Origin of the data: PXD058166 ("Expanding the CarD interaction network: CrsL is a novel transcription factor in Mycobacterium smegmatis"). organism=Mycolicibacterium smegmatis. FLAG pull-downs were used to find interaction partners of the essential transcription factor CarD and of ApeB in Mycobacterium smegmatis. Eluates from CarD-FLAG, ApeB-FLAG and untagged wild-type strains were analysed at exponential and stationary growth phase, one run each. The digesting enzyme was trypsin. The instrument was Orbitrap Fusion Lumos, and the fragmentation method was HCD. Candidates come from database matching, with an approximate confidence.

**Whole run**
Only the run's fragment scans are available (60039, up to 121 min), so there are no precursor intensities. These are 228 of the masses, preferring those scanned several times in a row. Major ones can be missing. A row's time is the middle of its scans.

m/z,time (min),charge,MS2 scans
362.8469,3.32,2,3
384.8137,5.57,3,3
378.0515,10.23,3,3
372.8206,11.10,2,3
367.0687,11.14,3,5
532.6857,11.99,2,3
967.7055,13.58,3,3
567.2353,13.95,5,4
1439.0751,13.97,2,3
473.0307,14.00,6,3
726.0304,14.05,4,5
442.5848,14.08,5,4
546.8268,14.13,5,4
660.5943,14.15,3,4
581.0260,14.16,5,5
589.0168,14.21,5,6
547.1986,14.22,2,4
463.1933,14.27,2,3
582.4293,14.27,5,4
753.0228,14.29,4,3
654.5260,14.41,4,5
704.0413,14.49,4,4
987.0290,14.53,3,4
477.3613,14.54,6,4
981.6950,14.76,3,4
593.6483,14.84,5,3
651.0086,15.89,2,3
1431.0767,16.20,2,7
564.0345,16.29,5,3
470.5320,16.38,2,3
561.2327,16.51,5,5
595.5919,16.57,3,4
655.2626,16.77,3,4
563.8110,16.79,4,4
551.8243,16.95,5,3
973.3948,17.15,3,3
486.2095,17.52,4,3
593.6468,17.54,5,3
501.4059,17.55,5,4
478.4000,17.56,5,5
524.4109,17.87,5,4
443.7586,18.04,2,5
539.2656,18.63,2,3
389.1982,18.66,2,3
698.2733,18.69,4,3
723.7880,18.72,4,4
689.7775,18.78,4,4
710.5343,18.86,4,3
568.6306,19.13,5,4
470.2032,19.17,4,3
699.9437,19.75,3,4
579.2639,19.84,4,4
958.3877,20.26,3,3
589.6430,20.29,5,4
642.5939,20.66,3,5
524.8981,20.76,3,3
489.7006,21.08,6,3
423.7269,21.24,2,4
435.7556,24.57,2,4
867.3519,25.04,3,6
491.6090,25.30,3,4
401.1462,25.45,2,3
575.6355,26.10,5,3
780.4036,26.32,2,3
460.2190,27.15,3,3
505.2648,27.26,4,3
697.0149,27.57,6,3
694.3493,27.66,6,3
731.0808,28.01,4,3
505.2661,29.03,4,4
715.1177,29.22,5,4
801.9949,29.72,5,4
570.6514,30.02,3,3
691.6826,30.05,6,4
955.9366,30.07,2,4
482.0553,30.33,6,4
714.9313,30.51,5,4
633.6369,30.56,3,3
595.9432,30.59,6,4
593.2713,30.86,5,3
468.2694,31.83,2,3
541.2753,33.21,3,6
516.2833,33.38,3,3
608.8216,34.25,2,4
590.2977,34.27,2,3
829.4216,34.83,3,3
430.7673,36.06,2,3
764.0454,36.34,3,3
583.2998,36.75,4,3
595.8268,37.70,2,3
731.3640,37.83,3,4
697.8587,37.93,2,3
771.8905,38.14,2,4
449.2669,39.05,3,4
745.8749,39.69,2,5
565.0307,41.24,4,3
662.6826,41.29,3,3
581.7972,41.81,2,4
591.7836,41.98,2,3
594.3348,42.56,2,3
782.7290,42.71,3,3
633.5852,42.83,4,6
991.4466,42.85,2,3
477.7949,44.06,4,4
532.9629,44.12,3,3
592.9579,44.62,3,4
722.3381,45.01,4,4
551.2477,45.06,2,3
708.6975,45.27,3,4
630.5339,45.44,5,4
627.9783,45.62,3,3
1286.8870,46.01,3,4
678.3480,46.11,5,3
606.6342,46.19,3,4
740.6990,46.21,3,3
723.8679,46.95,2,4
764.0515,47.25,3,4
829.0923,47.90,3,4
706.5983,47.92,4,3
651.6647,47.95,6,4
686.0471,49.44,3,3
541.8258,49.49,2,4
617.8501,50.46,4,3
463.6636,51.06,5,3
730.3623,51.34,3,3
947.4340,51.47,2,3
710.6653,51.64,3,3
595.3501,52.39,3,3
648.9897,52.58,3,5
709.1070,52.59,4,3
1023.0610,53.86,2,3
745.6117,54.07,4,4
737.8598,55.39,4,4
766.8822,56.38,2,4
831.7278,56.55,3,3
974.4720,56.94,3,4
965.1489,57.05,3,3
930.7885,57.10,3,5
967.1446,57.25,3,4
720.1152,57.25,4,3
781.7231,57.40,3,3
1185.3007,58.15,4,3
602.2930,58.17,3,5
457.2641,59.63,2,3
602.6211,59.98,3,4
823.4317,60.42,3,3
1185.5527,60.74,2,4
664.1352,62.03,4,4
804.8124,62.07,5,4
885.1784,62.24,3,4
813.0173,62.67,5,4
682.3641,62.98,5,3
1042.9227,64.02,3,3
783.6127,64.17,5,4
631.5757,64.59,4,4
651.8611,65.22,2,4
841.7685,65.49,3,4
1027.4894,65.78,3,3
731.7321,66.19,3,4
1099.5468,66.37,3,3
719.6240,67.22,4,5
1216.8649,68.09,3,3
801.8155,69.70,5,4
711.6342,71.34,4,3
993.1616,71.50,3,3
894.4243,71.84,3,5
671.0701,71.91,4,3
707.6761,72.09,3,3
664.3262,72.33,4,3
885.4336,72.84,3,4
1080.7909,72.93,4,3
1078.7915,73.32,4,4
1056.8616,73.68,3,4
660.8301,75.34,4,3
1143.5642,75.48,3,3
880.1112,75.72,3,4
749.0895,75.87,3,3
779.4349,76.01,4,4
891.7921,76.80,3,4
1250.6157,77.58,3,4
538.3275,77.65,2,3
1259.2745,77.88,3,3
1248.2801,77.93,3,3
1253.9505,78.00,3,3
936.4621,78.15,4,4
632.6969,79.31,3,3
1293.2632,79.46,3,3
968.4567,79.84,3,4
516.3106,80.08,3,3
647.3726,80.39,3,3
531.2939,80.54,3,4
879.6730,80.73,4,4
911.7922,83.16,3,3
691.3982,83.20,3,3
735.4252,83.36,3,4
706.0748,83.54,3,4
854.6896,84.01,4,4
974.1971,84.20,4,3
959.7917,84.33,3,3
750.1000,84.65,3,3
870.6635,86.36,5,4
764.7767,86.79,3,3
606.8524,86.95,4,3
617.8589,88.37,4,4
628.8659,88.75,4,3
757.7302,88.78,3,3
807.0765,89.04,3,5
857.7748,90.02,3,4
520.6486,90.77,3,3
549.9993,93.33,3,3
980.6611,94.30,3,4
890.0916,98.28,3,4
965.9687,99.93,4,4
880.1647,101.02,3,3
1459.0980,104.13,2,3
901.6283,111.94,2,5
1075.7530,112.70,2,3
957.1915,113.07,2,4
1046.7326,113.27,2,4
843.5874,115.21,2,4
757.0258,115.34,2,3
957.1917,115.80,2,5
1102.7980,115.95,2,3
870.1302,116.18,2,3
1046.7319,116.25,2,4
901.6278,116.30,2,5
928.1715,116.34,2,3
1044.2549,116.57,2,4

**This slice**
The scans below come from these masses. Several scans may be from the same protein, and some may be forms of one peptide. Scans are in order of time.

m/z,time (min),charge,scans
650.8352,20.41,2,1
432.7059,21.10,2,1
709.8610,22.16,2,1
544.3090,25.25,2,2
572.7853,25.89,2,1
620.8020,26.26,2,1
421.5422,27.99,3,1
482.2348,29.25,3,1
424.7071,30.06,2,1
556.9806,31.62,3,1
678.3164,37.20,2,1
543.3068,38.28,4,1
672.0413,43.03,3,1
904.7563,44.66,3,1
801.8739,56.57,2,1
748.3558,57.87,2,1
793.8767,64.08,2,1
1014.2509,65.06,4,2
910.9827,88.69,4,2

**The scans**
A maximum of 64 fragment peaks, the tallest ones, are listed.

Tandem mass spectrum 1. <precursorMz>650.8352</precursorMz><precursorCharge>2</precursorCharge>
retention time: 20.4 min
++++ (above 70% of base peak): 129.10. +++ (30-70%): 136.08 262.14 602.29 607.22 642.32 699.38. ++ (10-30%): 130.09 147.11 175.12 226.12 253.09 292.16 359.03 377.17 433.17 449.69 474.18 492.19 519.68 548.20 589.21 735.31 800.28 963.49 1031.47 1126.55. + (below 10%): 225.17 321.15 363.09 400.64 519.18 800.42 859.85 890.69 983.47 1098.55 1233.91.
Proposed peptide: RILNSDTYYR
Assignment confidence: confident
Lower-ranked matches: none
Interpreted peaks:
175.12	y1 +R
602.29	y4 +TYY
1031.47	y8
699.38	b6
800.42	b7 +T
963.49	b8 +Y
1126.55	b9 +Y
321.15	y2-NH3
1098.55	a9
642.32	precursor-NH3++
136.08	Imm-Y

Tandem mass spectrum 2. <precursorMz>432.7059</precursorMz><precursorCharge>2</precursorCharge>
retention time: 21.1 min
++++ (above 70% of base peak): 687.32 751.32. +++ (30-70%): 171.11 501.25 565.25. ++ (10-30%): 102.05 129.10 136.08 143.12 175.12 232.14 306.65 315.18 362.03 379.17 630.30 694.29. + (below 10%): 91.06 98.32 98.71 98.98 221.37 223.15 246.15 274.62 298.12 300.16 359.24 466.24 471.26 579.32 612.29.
Proposed peptide: IGEWM(ox)GR
Assignment confidence: confident
Lower-ranked matches: none
Interpreted peaks:
175.12	y1 +R
232.14	y2 +G
379.17	y3 +M(ox)
565.25	y4 +W
694.29	y5 +E
751.32	y6 +G
171.11	b2 +IG
300.16	b3 +E
315.18	y3-CH4SO
501.25	y4-CH4SO
274.62	y4-NH3++
630.30	y5-CH4SO
687.32	y6-CH4SO
143.12	a2
102.05	Imm-E

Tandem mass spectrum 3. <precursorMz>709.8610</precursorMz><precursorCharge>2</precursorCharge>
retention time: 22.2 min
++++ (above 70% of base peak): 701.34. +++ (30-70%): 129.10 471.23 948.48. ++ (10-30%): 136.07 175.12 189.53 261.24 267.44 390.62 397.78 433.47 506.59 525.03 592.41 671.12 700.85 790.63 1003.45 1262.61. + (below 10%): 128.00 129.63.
Proposed peptide: RAQDAFNAELQR
Assignment confidence: fairly confident
Lower-ranked matches: none
Interpreted peaks:
175.12	y1 +R
948.48	y8
1262.61	y11 +AQD
471.23	b4
1003.45	b9
700.85	precursor-H2O++
701.34	precursor-NH3++

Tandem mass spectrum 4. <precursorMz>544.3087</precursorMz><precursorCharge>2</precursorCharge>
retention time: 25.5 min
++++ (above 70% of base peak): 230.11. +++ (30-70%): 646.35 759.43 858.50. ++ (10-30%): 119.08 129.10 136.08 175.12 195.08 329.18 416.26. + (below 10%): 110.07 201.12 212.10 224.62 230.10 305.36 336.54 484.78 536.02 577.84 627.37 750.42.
Proposed peptide: TQVITEGIAR
Assignment confidence: confident
Lower-ranked matches: none
Interpreted peaks:
175.12	y1 +R
416.26	y4 +GIA
646.35	y6 +TE
759.43	y7 +I
858.50	y8 +V
230.11	b2 +TQ
329.18	b3 +V
484.78	y9-H2O++
212.10	b2-H2O

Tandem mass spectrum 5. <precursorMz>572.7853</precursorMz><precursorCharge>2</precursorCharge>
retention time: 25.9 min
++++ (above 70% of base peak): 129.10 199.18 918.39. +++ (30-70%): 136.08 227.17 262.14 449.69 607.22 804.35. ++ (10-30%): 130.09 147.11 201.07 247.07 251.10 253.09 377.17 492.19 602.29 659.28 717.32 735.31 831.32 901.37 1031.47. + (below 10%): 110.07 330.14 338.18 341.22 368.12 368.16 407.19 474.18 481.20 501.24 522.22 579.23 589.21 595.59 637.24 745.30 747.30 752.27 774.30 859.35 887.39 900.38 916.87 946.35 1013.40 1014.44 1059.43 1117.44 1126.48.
Proposed peptide: ILNSDTYYR
Assignment confidence: confident
Lower-ranked matches: none
Interpreted peaks:
338.18	y2 +YR
501.24	y3 +Y
602.29	y4 +T
717.32	y5 +D
804.35	y6 +S
918.39	y7 +N
1031.47	y8 +L
227.17	b2 +IL
341.22	b3 +N
900.38	y7-H2O
901.37	y7-NH3
1014.44	y8-NH3
199.18	a2
136.08	Imm-Y

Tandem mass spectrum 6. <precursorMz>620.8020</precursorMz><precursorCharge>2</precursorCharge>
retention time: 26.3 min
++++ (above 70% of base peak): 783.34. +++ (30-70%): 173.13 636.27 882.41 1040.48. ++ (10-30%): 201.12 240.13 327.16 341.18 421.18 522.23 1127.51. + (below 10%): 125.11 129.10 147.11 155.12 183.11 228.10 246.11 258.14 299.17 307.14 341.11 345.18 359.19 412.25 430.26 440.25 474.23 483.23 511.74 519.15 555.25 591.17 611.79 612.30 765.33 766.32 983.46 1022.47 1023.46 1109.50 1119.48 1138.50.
Proposed peptide: LSGTVFNTGGC(cam)K
Assignment confidence: confident
Lower-ranked matches: none
Interpreted peaks:
147.11	y1 +K
307.14	y2 +C(cam)
421.18	y4 +GG
522.23	y5 +T
636.27	y6 +N
783.34	y7 +F
882.41	y8 +V
983.46	y9 +T
1040.48	y10 +G
1127.51	y11 +S
201.12	b2 +LS
258.14	b3 +G
359.19	b4 +T
129.10	y1-H2O
765.33	y7-H2O
766.32	y7-NH3
483.23	y9-H2O++
1022.47	y10-H2O
1023.46	y10-NH3
511.74	y10-H2O++
1109.50	y11-H2O
555.25	y11-H2O++
183.11	b2-H2O
240.13	b3-H2O
341.18	b4-H2O
440.25	b5-H2O
173.13	a2
611.79	precursor-H2O++
228.10	int. SGT-H2O
246.11	int. SGT
345.18	int. SGTV
612.30	precursor-H2O++ isotope

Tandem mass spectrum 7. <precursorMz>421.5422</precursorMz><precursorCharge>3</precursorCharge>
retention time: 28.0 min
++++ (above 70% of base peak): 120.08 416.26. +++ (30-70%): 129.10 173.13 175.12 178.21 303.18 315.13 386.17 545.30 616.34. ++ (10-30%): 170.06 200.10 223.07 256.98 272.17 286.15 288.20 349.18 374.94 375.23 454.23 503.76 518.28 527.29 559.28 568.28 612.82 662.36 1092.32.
Proposed peptide: AQDAFNAELQR
Assignment confidence: confident
Lower-ranked matches: none
Interpreted peaks:
175.12	y1 +R
303.18	y2 +Q
416.26	y3 +L
545.30	y4 +E
616.34	y5 +A
200.10	b2 +AQ
315.13	b3 +D
386.17	b4 +A
286.15	y2-NH3
527.29	y4-H2O
120.08	Imm-F

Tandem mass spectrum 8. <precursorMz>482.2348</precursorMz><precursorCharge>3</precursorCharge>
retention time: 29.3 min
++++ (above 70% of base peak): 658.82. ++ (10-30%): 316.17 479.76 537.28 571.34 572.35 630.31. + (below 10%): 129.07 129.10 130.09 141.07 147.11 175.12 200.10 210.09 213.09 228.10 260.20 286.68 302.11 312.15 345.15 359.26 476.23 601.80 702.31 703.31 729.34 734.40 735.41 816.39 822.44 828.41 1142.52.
Proposed peptide: GAGGEDLVDRWNR
Assignment confidence: confident
Lower-ranked matches: none
Interpreted peaks:
175.12	y1 +R
316.17	y4++ +RWN
479.76	y7++ +LVD
537.28	y8++ +D
601.80	y9++ +E
630.31	y10++ +G
658.82	y11++ +G
129.07	b2 +GA
729.34	y5-NH3
828.41	y6-NH3
476.23	precursor-H2O+++

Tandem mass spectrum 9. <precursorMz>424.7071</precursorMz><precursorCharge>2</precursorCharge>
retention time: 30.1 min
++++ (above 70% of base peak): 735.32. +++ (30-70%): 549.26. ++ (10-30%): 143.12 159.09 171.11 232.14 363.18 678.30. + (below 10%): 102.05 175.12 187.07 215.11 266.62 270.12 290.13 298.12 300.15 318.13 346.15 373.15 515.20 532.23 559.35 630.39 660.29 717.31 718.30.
Compared with scan 2, this peptide measures about 16.00 Da lighter. Shared peaks include that scan's b2, b3, y1 and y2. Moved by the same mass: scan 2's y3 to 363.18, y4 to 549.26, y5 to 678.30, y6 to 735.32.
Proposed peptide: IGEWMGR
Assignment confidence: confident
Lower-ranked matches: none
Interpreted peaks:
175.12	y1 +R
232.14	y2 +G
363.18	y3 +M
549.26	y4 +W
678.30	y5 +E
735.32	y6 +G
171.11	b2 +IG
300.15	b3 +E
215.11	y2-NH3
346.15	y3-NH3
532.23	y4-NH3
266.62	y4-NH3++
660.29	y5-H2O
717.31	y6-H2O
143.12	a2
187.07	int. GE
290.13	int. WM-CO
318.13	int. WM
373.15	int. GEW
102.05	Imm-E
159.09	Imm-W

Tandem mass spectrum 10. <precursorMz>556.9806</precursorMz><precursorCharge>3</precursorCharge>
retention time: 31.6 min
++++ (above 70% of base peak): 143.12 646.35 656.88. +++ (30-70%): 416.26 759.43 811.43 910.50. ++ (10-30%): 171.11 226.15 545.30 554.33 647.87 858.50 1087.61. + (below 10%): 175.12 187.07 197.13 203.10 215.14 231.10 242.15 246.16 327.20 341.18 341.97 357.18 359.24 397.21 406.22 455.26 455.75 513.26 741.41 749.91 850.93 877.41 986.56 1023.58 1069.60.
Against scan 4, this peptide measures about 581.32 Da heavier. Shared peaks include scan 4's y1, y4, y6, y7 and y8. Shifted by that mass: scan 4's b2 to 811.43 (b8 here), b3 to 910.50 (b9 here).
Proposed peptide: GIADPKTQVITEGIAR
Assignment confidence: confident
Lower-ranked matches: none
Interpreted peaks:
175.12	y1 +R
246.16	y2 +A
359.24	y3 +I
416.26	y4 +G
545.30	y5 +E
646.35	y6 +T
759.43	y7 +I
858.50	y8 +V
986.56	y9 +Q
1087.61	y10 +T
656.88	y12++ +PK
749.91	y14++ +AD
171.11	b2 +GI
242.15	b3 +A
357.18	b4 +D
811.43	b8
406.22	b8++
910.50	b9 +V
455.75	b9++
1023.58	b10 +I
1069.60	y10-H2O
647.87	y12-H2O++
397.21	b8-H2O++
143.12	a2
187.07	int. AD
197.13	int. IT-H2O
203.10	int. TE-CO
215.14	int. IT
226.15	int. PK
231.10	int. TE
327.20	int. PKT
341.18	int. DPK
455.26	int. PKTQ
554.33	int. PKTQV

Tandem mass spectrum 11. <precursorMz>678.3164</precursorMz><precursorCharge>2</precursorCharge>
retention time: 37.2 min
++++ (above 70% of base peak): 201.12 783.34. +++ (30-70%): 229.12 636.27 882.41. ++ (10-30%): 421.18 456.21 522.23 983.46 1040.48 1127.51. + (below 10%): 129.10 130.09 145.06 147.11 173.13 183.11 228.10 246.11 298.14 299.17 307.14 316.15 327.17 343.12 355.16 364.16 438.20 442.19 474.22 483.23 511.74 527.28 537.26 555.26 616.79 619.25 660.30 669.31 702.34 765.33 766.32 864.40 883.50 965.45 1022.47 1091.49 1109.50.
Relative to scan 6, the neutral mass is about 115.03 Da heavier. Shared peaks include that scan's y4, y5, y6, y7, y8, y9, y10 and y11. Moved by the same mass: scan 6's b2 to 316.15 (b3 here), b4 to 474.22 (b5 here).
Proposed peptide: DLSGTVFNTGGC(cam)K
Assignment confidence: confident
Lower-ranked matches: none
Interpreted peaks:
147.11	y1 +K
307.14	y2 +C(cam)
364.16	y3 +G
421.18	y4 +G
522.23	y5 +T
636.27	y6 +N
783.34	y7 +F
882.41	y8 +V
983.46	y9 +T
1040.48	y10 +G
1127.51	y11 +S
229.12	b2 +DL
316.15	b3 +S
474.22	b5 +GT
129.10	y1-H2O
130.09	y1-NH3
619.25	y6-NH3
765.33	y7-H2O
766.32	y7-NH3
864.40	y8-H2O
965.45	y9-H2O
483.23	y9-H2O++
1022.47	y10-H2O
511.74	y10-H2O++
1109.50	y11-H2O
555.26	y11-H2O++
298.14	b3-H2O
355.16	b4-H2O
456.21	b5-H2O
702.34	b7-H2O
201.12	a2
669.31	precursor-H2O++
145.06	int. SG
228.10	int. SGT-H2O
246.11	int. SGT

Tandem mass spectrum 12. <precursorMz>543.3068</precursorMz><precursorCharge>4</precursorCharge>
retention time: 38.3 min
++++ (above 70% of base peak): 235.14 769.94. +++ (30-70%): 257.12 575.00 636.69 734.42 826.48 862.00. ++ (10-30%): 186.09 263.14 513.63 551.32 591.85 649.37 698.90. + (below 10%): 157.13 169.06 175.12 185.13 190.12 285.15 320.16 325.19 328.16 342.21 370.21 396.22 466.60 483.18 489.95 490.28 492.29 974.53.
Proposed peptide: YVGQAIAAVDKAGAAALAPTRR
Assignment confidence: confident
Lower-ranked matches: none
Interpreted peaks:
175.12	y1 +R
492.29	y10++
591.85	y12++ +KA
649.37	y13++ +D
698.90	y14++ +V
734.42	y15++ +A
489.95	y15+++
769.94	y16++ +A
513.63	y16+++
826.48	y17++ +I
551.32	y17+++
862.00	y18++ +A
575.00	y18+++
636.69	y20+++ +GQ
263.14	b2 +YV
320.16	b3 +G
235.14	a2
157.13	int. AI-CO
185.13	int. AI
186.09	int. GQ
257.12	int. GQA
285.15	int. VGQ
370.21	int. GQAI
490.28	y15+++ isotope

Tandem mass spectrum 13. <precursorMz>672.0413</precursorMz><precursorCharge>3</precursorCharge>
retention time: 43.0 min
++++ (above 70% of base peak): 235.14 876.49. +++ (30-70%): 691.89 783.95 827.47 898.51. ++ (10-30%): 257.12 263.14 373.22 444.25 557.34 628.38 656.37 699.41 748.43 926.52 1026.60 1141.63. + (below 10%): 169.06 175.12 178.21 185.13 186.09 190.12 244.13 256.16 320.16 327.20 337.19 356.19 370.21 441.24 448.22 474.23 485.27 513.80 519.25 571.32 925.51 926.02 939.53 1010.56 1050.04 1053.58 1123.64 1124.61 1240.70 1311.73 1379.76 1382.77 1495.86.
Against scan 12, this peptide measures about 156.10 Da lighter. Shared peaks include scan 12's b2, b3 and y1. Moved by the same mass, divided by the ion's charge: that scan's y12++ to 513.80 (y11++ here), y13++ to 571.32 (y12++ here), y15++ to 656.37 (y14++ here), y16++ to 691.89 (y15++ here), y17++ to 748.43 (y16++ here).
Proposed peptide: YVGQAIAAVDKAGAAALAPTR
Assignment confidence: confident
Lower-ranked matches: none
Interpreted peaks:
175.12	y1 +R
373.22	y3 +PT
444.25	y4 +A
557.34	y5 +L
628.38	y6 +A
699.41	y7 +A
827.47	y9 +GA
898.51	y10 +A
1026.60	y11 +K
513.80	y11++
1141.63	y12 +D
571.32	y12++
1240.70	y13 +V
1311.73	y14 +A
656.37	y14++
1382.77	y15 +A
691.89	y15++
1495.86	y16 +I
748.43	y16++
783.95	y17++ +A
876.49	y19++ +GQ
926.02	y20++ +V
263.14	b2 +YV
320.16	b3 +G
448.22	b4 +Q
519.25	b5 +A
356.19	y3-NH3
441.24	y10-NH3++
1124.61	y12-NH3
235.14	a2
185.13	int. AI
186.09	int. GQ
244.13	int. DK
256.16	int. AIA
257.12	int. GQA
327.20	int. AIAA
370.21	int. GQAI
926.52	y20++ isotope

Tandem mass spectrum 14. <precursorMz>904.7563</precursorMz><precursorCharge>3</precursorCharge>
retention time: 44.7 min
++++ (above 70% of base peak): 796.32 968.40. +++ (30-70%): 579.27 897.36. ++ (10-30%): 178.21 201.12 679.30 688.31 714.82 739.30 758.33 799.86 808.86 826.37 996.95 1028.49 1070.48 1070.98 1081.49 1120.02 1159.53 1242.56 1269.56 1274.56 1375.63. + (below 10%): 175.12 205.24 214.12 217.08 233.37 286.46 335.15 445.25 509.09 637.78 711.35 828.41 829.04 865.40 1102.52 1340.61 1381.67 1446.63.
Proposed peptide: DLSGTVFNTGGC(cam)KSWYLDEHGVNR
Assignment confidence: fairly confident
Lower-ranked matches: none
Interpreted peaks:
175.12	y1 +R
445.25	y4 +GVN
711.35	y6 +EH
826.37	y7 +D
1102.52	y9 +YL
1375.63	y11 +SW
996.95	y17++
1070.48	y18++ +F
1120.02	y19++ +V
1242.56	y22++ +SGT
1269.56	b23++
679.30	y11-H2O++
201.12	a2
1070.98	y18++ isotope
Probably co-isolated: VNVERTEEAMDTASTIATGC(cam)PFC(cam)R (3+, m/z 905.74): b2 214.12, y2 335.15, y4 579.27, y5 739.30, y6 796.32, b7 828.41, y7 897.36, y8 968.40, b9 1028.49, y9 1081.49, b10 1159.53, b11 1274.56

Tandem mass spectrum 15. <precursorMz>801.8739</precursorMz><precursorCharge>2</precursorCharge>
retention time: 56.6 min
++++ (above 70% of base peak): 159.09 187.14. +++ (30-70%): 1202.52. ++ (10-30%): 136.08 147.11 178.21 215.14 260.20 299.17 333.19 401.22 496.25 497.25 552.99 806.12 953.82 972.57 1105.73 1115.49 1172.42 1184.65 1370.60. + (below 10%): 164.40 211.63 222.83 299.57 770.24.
Proposed peptide: TLWSGM(ox)TWQYWK
Assignment confidence: confident
Lower-ranked matches: none
Interpreted peaks:
147.11	y1 +K
333.19	y2 +W
496.25	y3 +Y
1115.49	y8
1202.52	y9 +S
215.14	b2 +TL
401.22	b3 +W
1370.60	y10-H2O
187.14	a2
136.08	Imm-Y
159.09	Imm-W

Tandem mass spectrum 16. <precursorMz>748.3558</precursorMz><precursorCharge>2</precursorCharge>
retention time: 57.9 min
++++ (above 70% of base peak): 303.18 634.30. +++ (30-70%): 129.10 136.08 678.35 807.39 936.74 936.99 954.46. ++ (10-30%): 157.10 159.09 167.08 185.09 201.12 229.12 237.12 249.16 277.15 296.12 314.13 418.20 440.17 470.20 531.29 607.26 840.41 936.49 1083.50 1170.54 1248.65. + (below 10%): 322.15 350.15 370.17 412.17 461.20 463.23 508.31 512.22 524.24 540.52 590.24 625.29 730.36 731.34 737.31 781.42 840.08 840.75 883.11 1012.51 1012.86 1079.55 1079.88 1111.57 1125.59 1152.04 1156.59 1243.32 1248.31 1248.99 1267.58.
Proposed peptide: LDPSEFEFLDQR
Assignment confidence: confident
Lower-ranked matches: none
Interpreted peaks:
303.18	y2 +QR
418.20	y3 +D
531.29	y4 +L
678.35	y5 +F
807.39	y6 +E
954.46	y7 +F
1083.50	y8 +E
1170.54	y9 +S
1267.58	y10 +P
634.30	y10++
229.12	b2 +LD
625.29	y10-H2O++
524.24	b5-H2O
201.12	a2
157.10	int. PS-CO
167.08	int. PS-H2O
185.09	int. PS
296.12	int. PSE-H2O
314.13	int. PSE
461.20	int. PSEF
590.24	int. PSEFE
737.31	int. PSEFEF

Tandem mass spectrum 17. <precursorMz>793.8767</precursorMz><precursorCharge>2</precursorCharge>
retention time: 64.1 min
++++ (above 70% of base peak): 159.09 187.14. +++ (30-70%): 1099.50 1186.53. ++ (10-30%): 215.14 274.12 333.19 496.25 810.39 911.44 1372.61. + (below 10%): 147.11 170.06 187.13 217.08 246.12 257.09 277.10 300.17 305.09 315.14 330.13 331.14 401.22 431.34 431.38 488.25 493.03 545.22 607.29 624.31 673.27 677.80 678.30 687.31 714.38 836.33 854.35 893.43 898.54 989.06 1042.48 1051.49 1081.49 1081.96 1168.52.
Relative to scan 15, the neutral mass is about 15.99 Da lighter. Shared peaks include scan 15's b2, b3, y1, y2 and y3. Moved by the same mass: that scan's y8 to 1099.50, y9 to 1186.53.
Proposed peptide: TLWSGMTWQYWK
Assignment confidence: confident
Lower-ranked matches: none
Interpreted peaks:
147.11	y1 +K
333.19	y2 +W
496.25	y3 +Y
624.31	y4 +Q
810.39	y5 +W
911.44	y6 +T
1042.48	y7 +M
1099.50	y8 +G
1186.53	y9 +S
1372.61	y10 +W
215.14	b2 +TL
401.22	b3 +W
488.25	b4 +S
607.29	y4-NH3
893.43	y6-H2O
1081.49	y8-H2O
1168.52	y9-H2O
677.80	y10-H2O++
678.30	y10-NH3++
187.14	a2
246.12	int. WS-CO
274.12	int. WS
300.17	int. LW
315.14	int. WQ
331.14	int. WSG
159.09	Imm-W

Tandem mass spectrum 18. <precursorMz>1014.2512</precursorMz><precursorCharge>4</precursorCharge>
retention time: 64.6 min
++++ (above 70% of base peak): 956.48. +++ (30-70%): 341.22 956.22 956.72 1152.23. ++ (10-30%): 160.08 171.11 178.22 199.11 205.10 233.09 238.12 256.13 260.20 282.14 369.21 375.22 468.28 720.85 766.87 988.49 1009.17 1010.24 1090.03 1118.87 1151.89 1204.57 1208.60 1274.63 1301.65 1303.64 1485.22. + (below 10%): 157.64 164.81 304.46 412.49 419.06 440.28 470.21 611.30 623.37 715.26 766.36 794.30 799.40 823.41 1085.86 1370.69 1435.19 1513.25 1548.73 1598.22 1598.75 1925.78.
Proposed peptide: MTPTGIVTNDGVEHPVDIVVYATGFHVTDSYTYVDIK
Assignment confidence: fairly confident
Lower-ranked matches: none
Interpreted peaks:
260.20	y2 +IK
375.22	y3 +D
988.49	y8
1204.57	y10 +TD
1303.64	y11 +V
720.85	y12++ +H
1301.65	y23++
1118.87	y30+++
1151.89	y31+++ +V
1208.60	y33+++ +GI
1274.63	y35+++ +PT
956.22	y35++++
233.09	b2 +MT
470.21	b5-H2O
766.36	b15-H2O++
205.10	a2
238.12	int. PTG-H2O
256.13	int. PTG
369.21	int. PTGI
468.28	int. PTGIV
766.87	b15-H2O++ isotope
956.48	y35++++ isotope
956.72	y35++++ 2nd isotope
1152.23	y31+++ isotope

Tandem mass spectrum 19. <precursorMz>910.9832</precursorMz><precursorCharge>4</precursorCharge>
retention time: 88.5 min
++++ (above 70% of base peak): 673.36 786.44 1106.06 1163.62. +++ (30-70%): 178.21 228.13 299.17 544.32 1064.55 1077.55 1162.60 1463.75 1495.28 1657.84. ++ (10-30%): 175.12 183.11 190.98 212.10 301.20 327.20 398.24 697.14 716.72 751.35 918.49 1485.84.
Proposed peptide: GVAVAGMPNLFFLLGPNTALGHNSVVFMIEQQIR
Assignment confidence: fairly confident
Lower-ranked matches: none
Interpreted peaks:
175.12	y1 +R
544.32	y4 +QQI
673.36	y5 +E
786.44	y6 +I
1064.55	y8 +FM
1163.62	y9 +V
1463.75	y12 +NSV
1657.84	y14 +GH
1077.55	y19++
1106.06	y20++ +G
1162.60	y21++ +L
228.13	b3 +GVA
327.20	b4 +V
398.24	b5 +A
212.10	int. PN
299.17	int. AVAG

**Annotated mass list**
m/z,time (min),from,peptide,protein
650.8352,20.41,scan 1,RILNSDTYYR,Monooxygenase (A0QR91)
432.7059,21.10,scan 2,IGEWM(ox)GR,Monooxygenase (A0QR91)
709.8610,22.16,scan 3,RAQDAFNAELQR,Monooxygenase (A0QR91)
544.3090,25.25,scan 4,TQVITEGIAR,Monooxygenase (A0QR91)
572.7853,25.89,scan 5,ILNSDTYYR,Monooxygenase (A0QR91)
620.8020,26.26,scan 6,LSGTVFNTGGC(cam)K,Monooxygenase (A0QR91)
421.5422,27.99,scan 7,AQDAFNAELQR,Monooxygenase (A0QR91)
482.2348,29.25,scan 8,GAGGEDLVDRWNR,Monooxygenase (A0QR91)
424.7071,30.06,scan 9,IGEWMGR,Monooxygenase (A0QR91)
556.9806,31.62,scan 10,GIADPKTQVITEGIAR,Monooxygenase (A0QR91)
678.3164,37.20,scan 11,DLSGTVFNTGGC(cam)K,Monooxygenase (A0QR91)
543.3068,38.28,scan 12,YVGQAIAAVDKAGAAALAPTRR,Monooxygenase (A0QR91)
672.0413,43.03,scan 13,YVGQAIAAVDKAGAAALAPTR,Monooxygenase (A0QR91)
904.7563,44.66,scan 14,DLSGTVFNTGGC(cam)KSWYLDEHGVNR,Monooxygenase (A0QR91)
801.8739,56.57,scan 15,TLWSGM(ox)TWQYWK,Monooxygenase (A0QR91)
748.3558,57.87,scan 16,LDPSEFEFLDQR,Monooxygenase (A0QR91)
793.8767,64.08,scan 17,TLWSGMTWQYWK,Monooxygenase (A0QR91)
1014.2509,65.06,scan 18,MTPTGIVTNDGVEHPVDIVVYATGFHVTDSYTYVDIK,Monooxygenase (A0QR91)
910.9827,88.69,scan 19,GVAVAGMPNLFFLLGPNTALGHNSVVFMIEQQIR,Monooxygenase (A0QR91)

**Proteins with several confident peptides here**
- Scans 1, 2, 3, 4, 5, 6, 7, 8, 9, 10, 11, 12, 13, 14, 15, 16, 17, 18 and 19: 17 peptides of Monooxygenase (MSMEG_1030, A0QR91). These scans cover residues 261-267, 293-368, 376-478 and 483-494 of its 499 residues.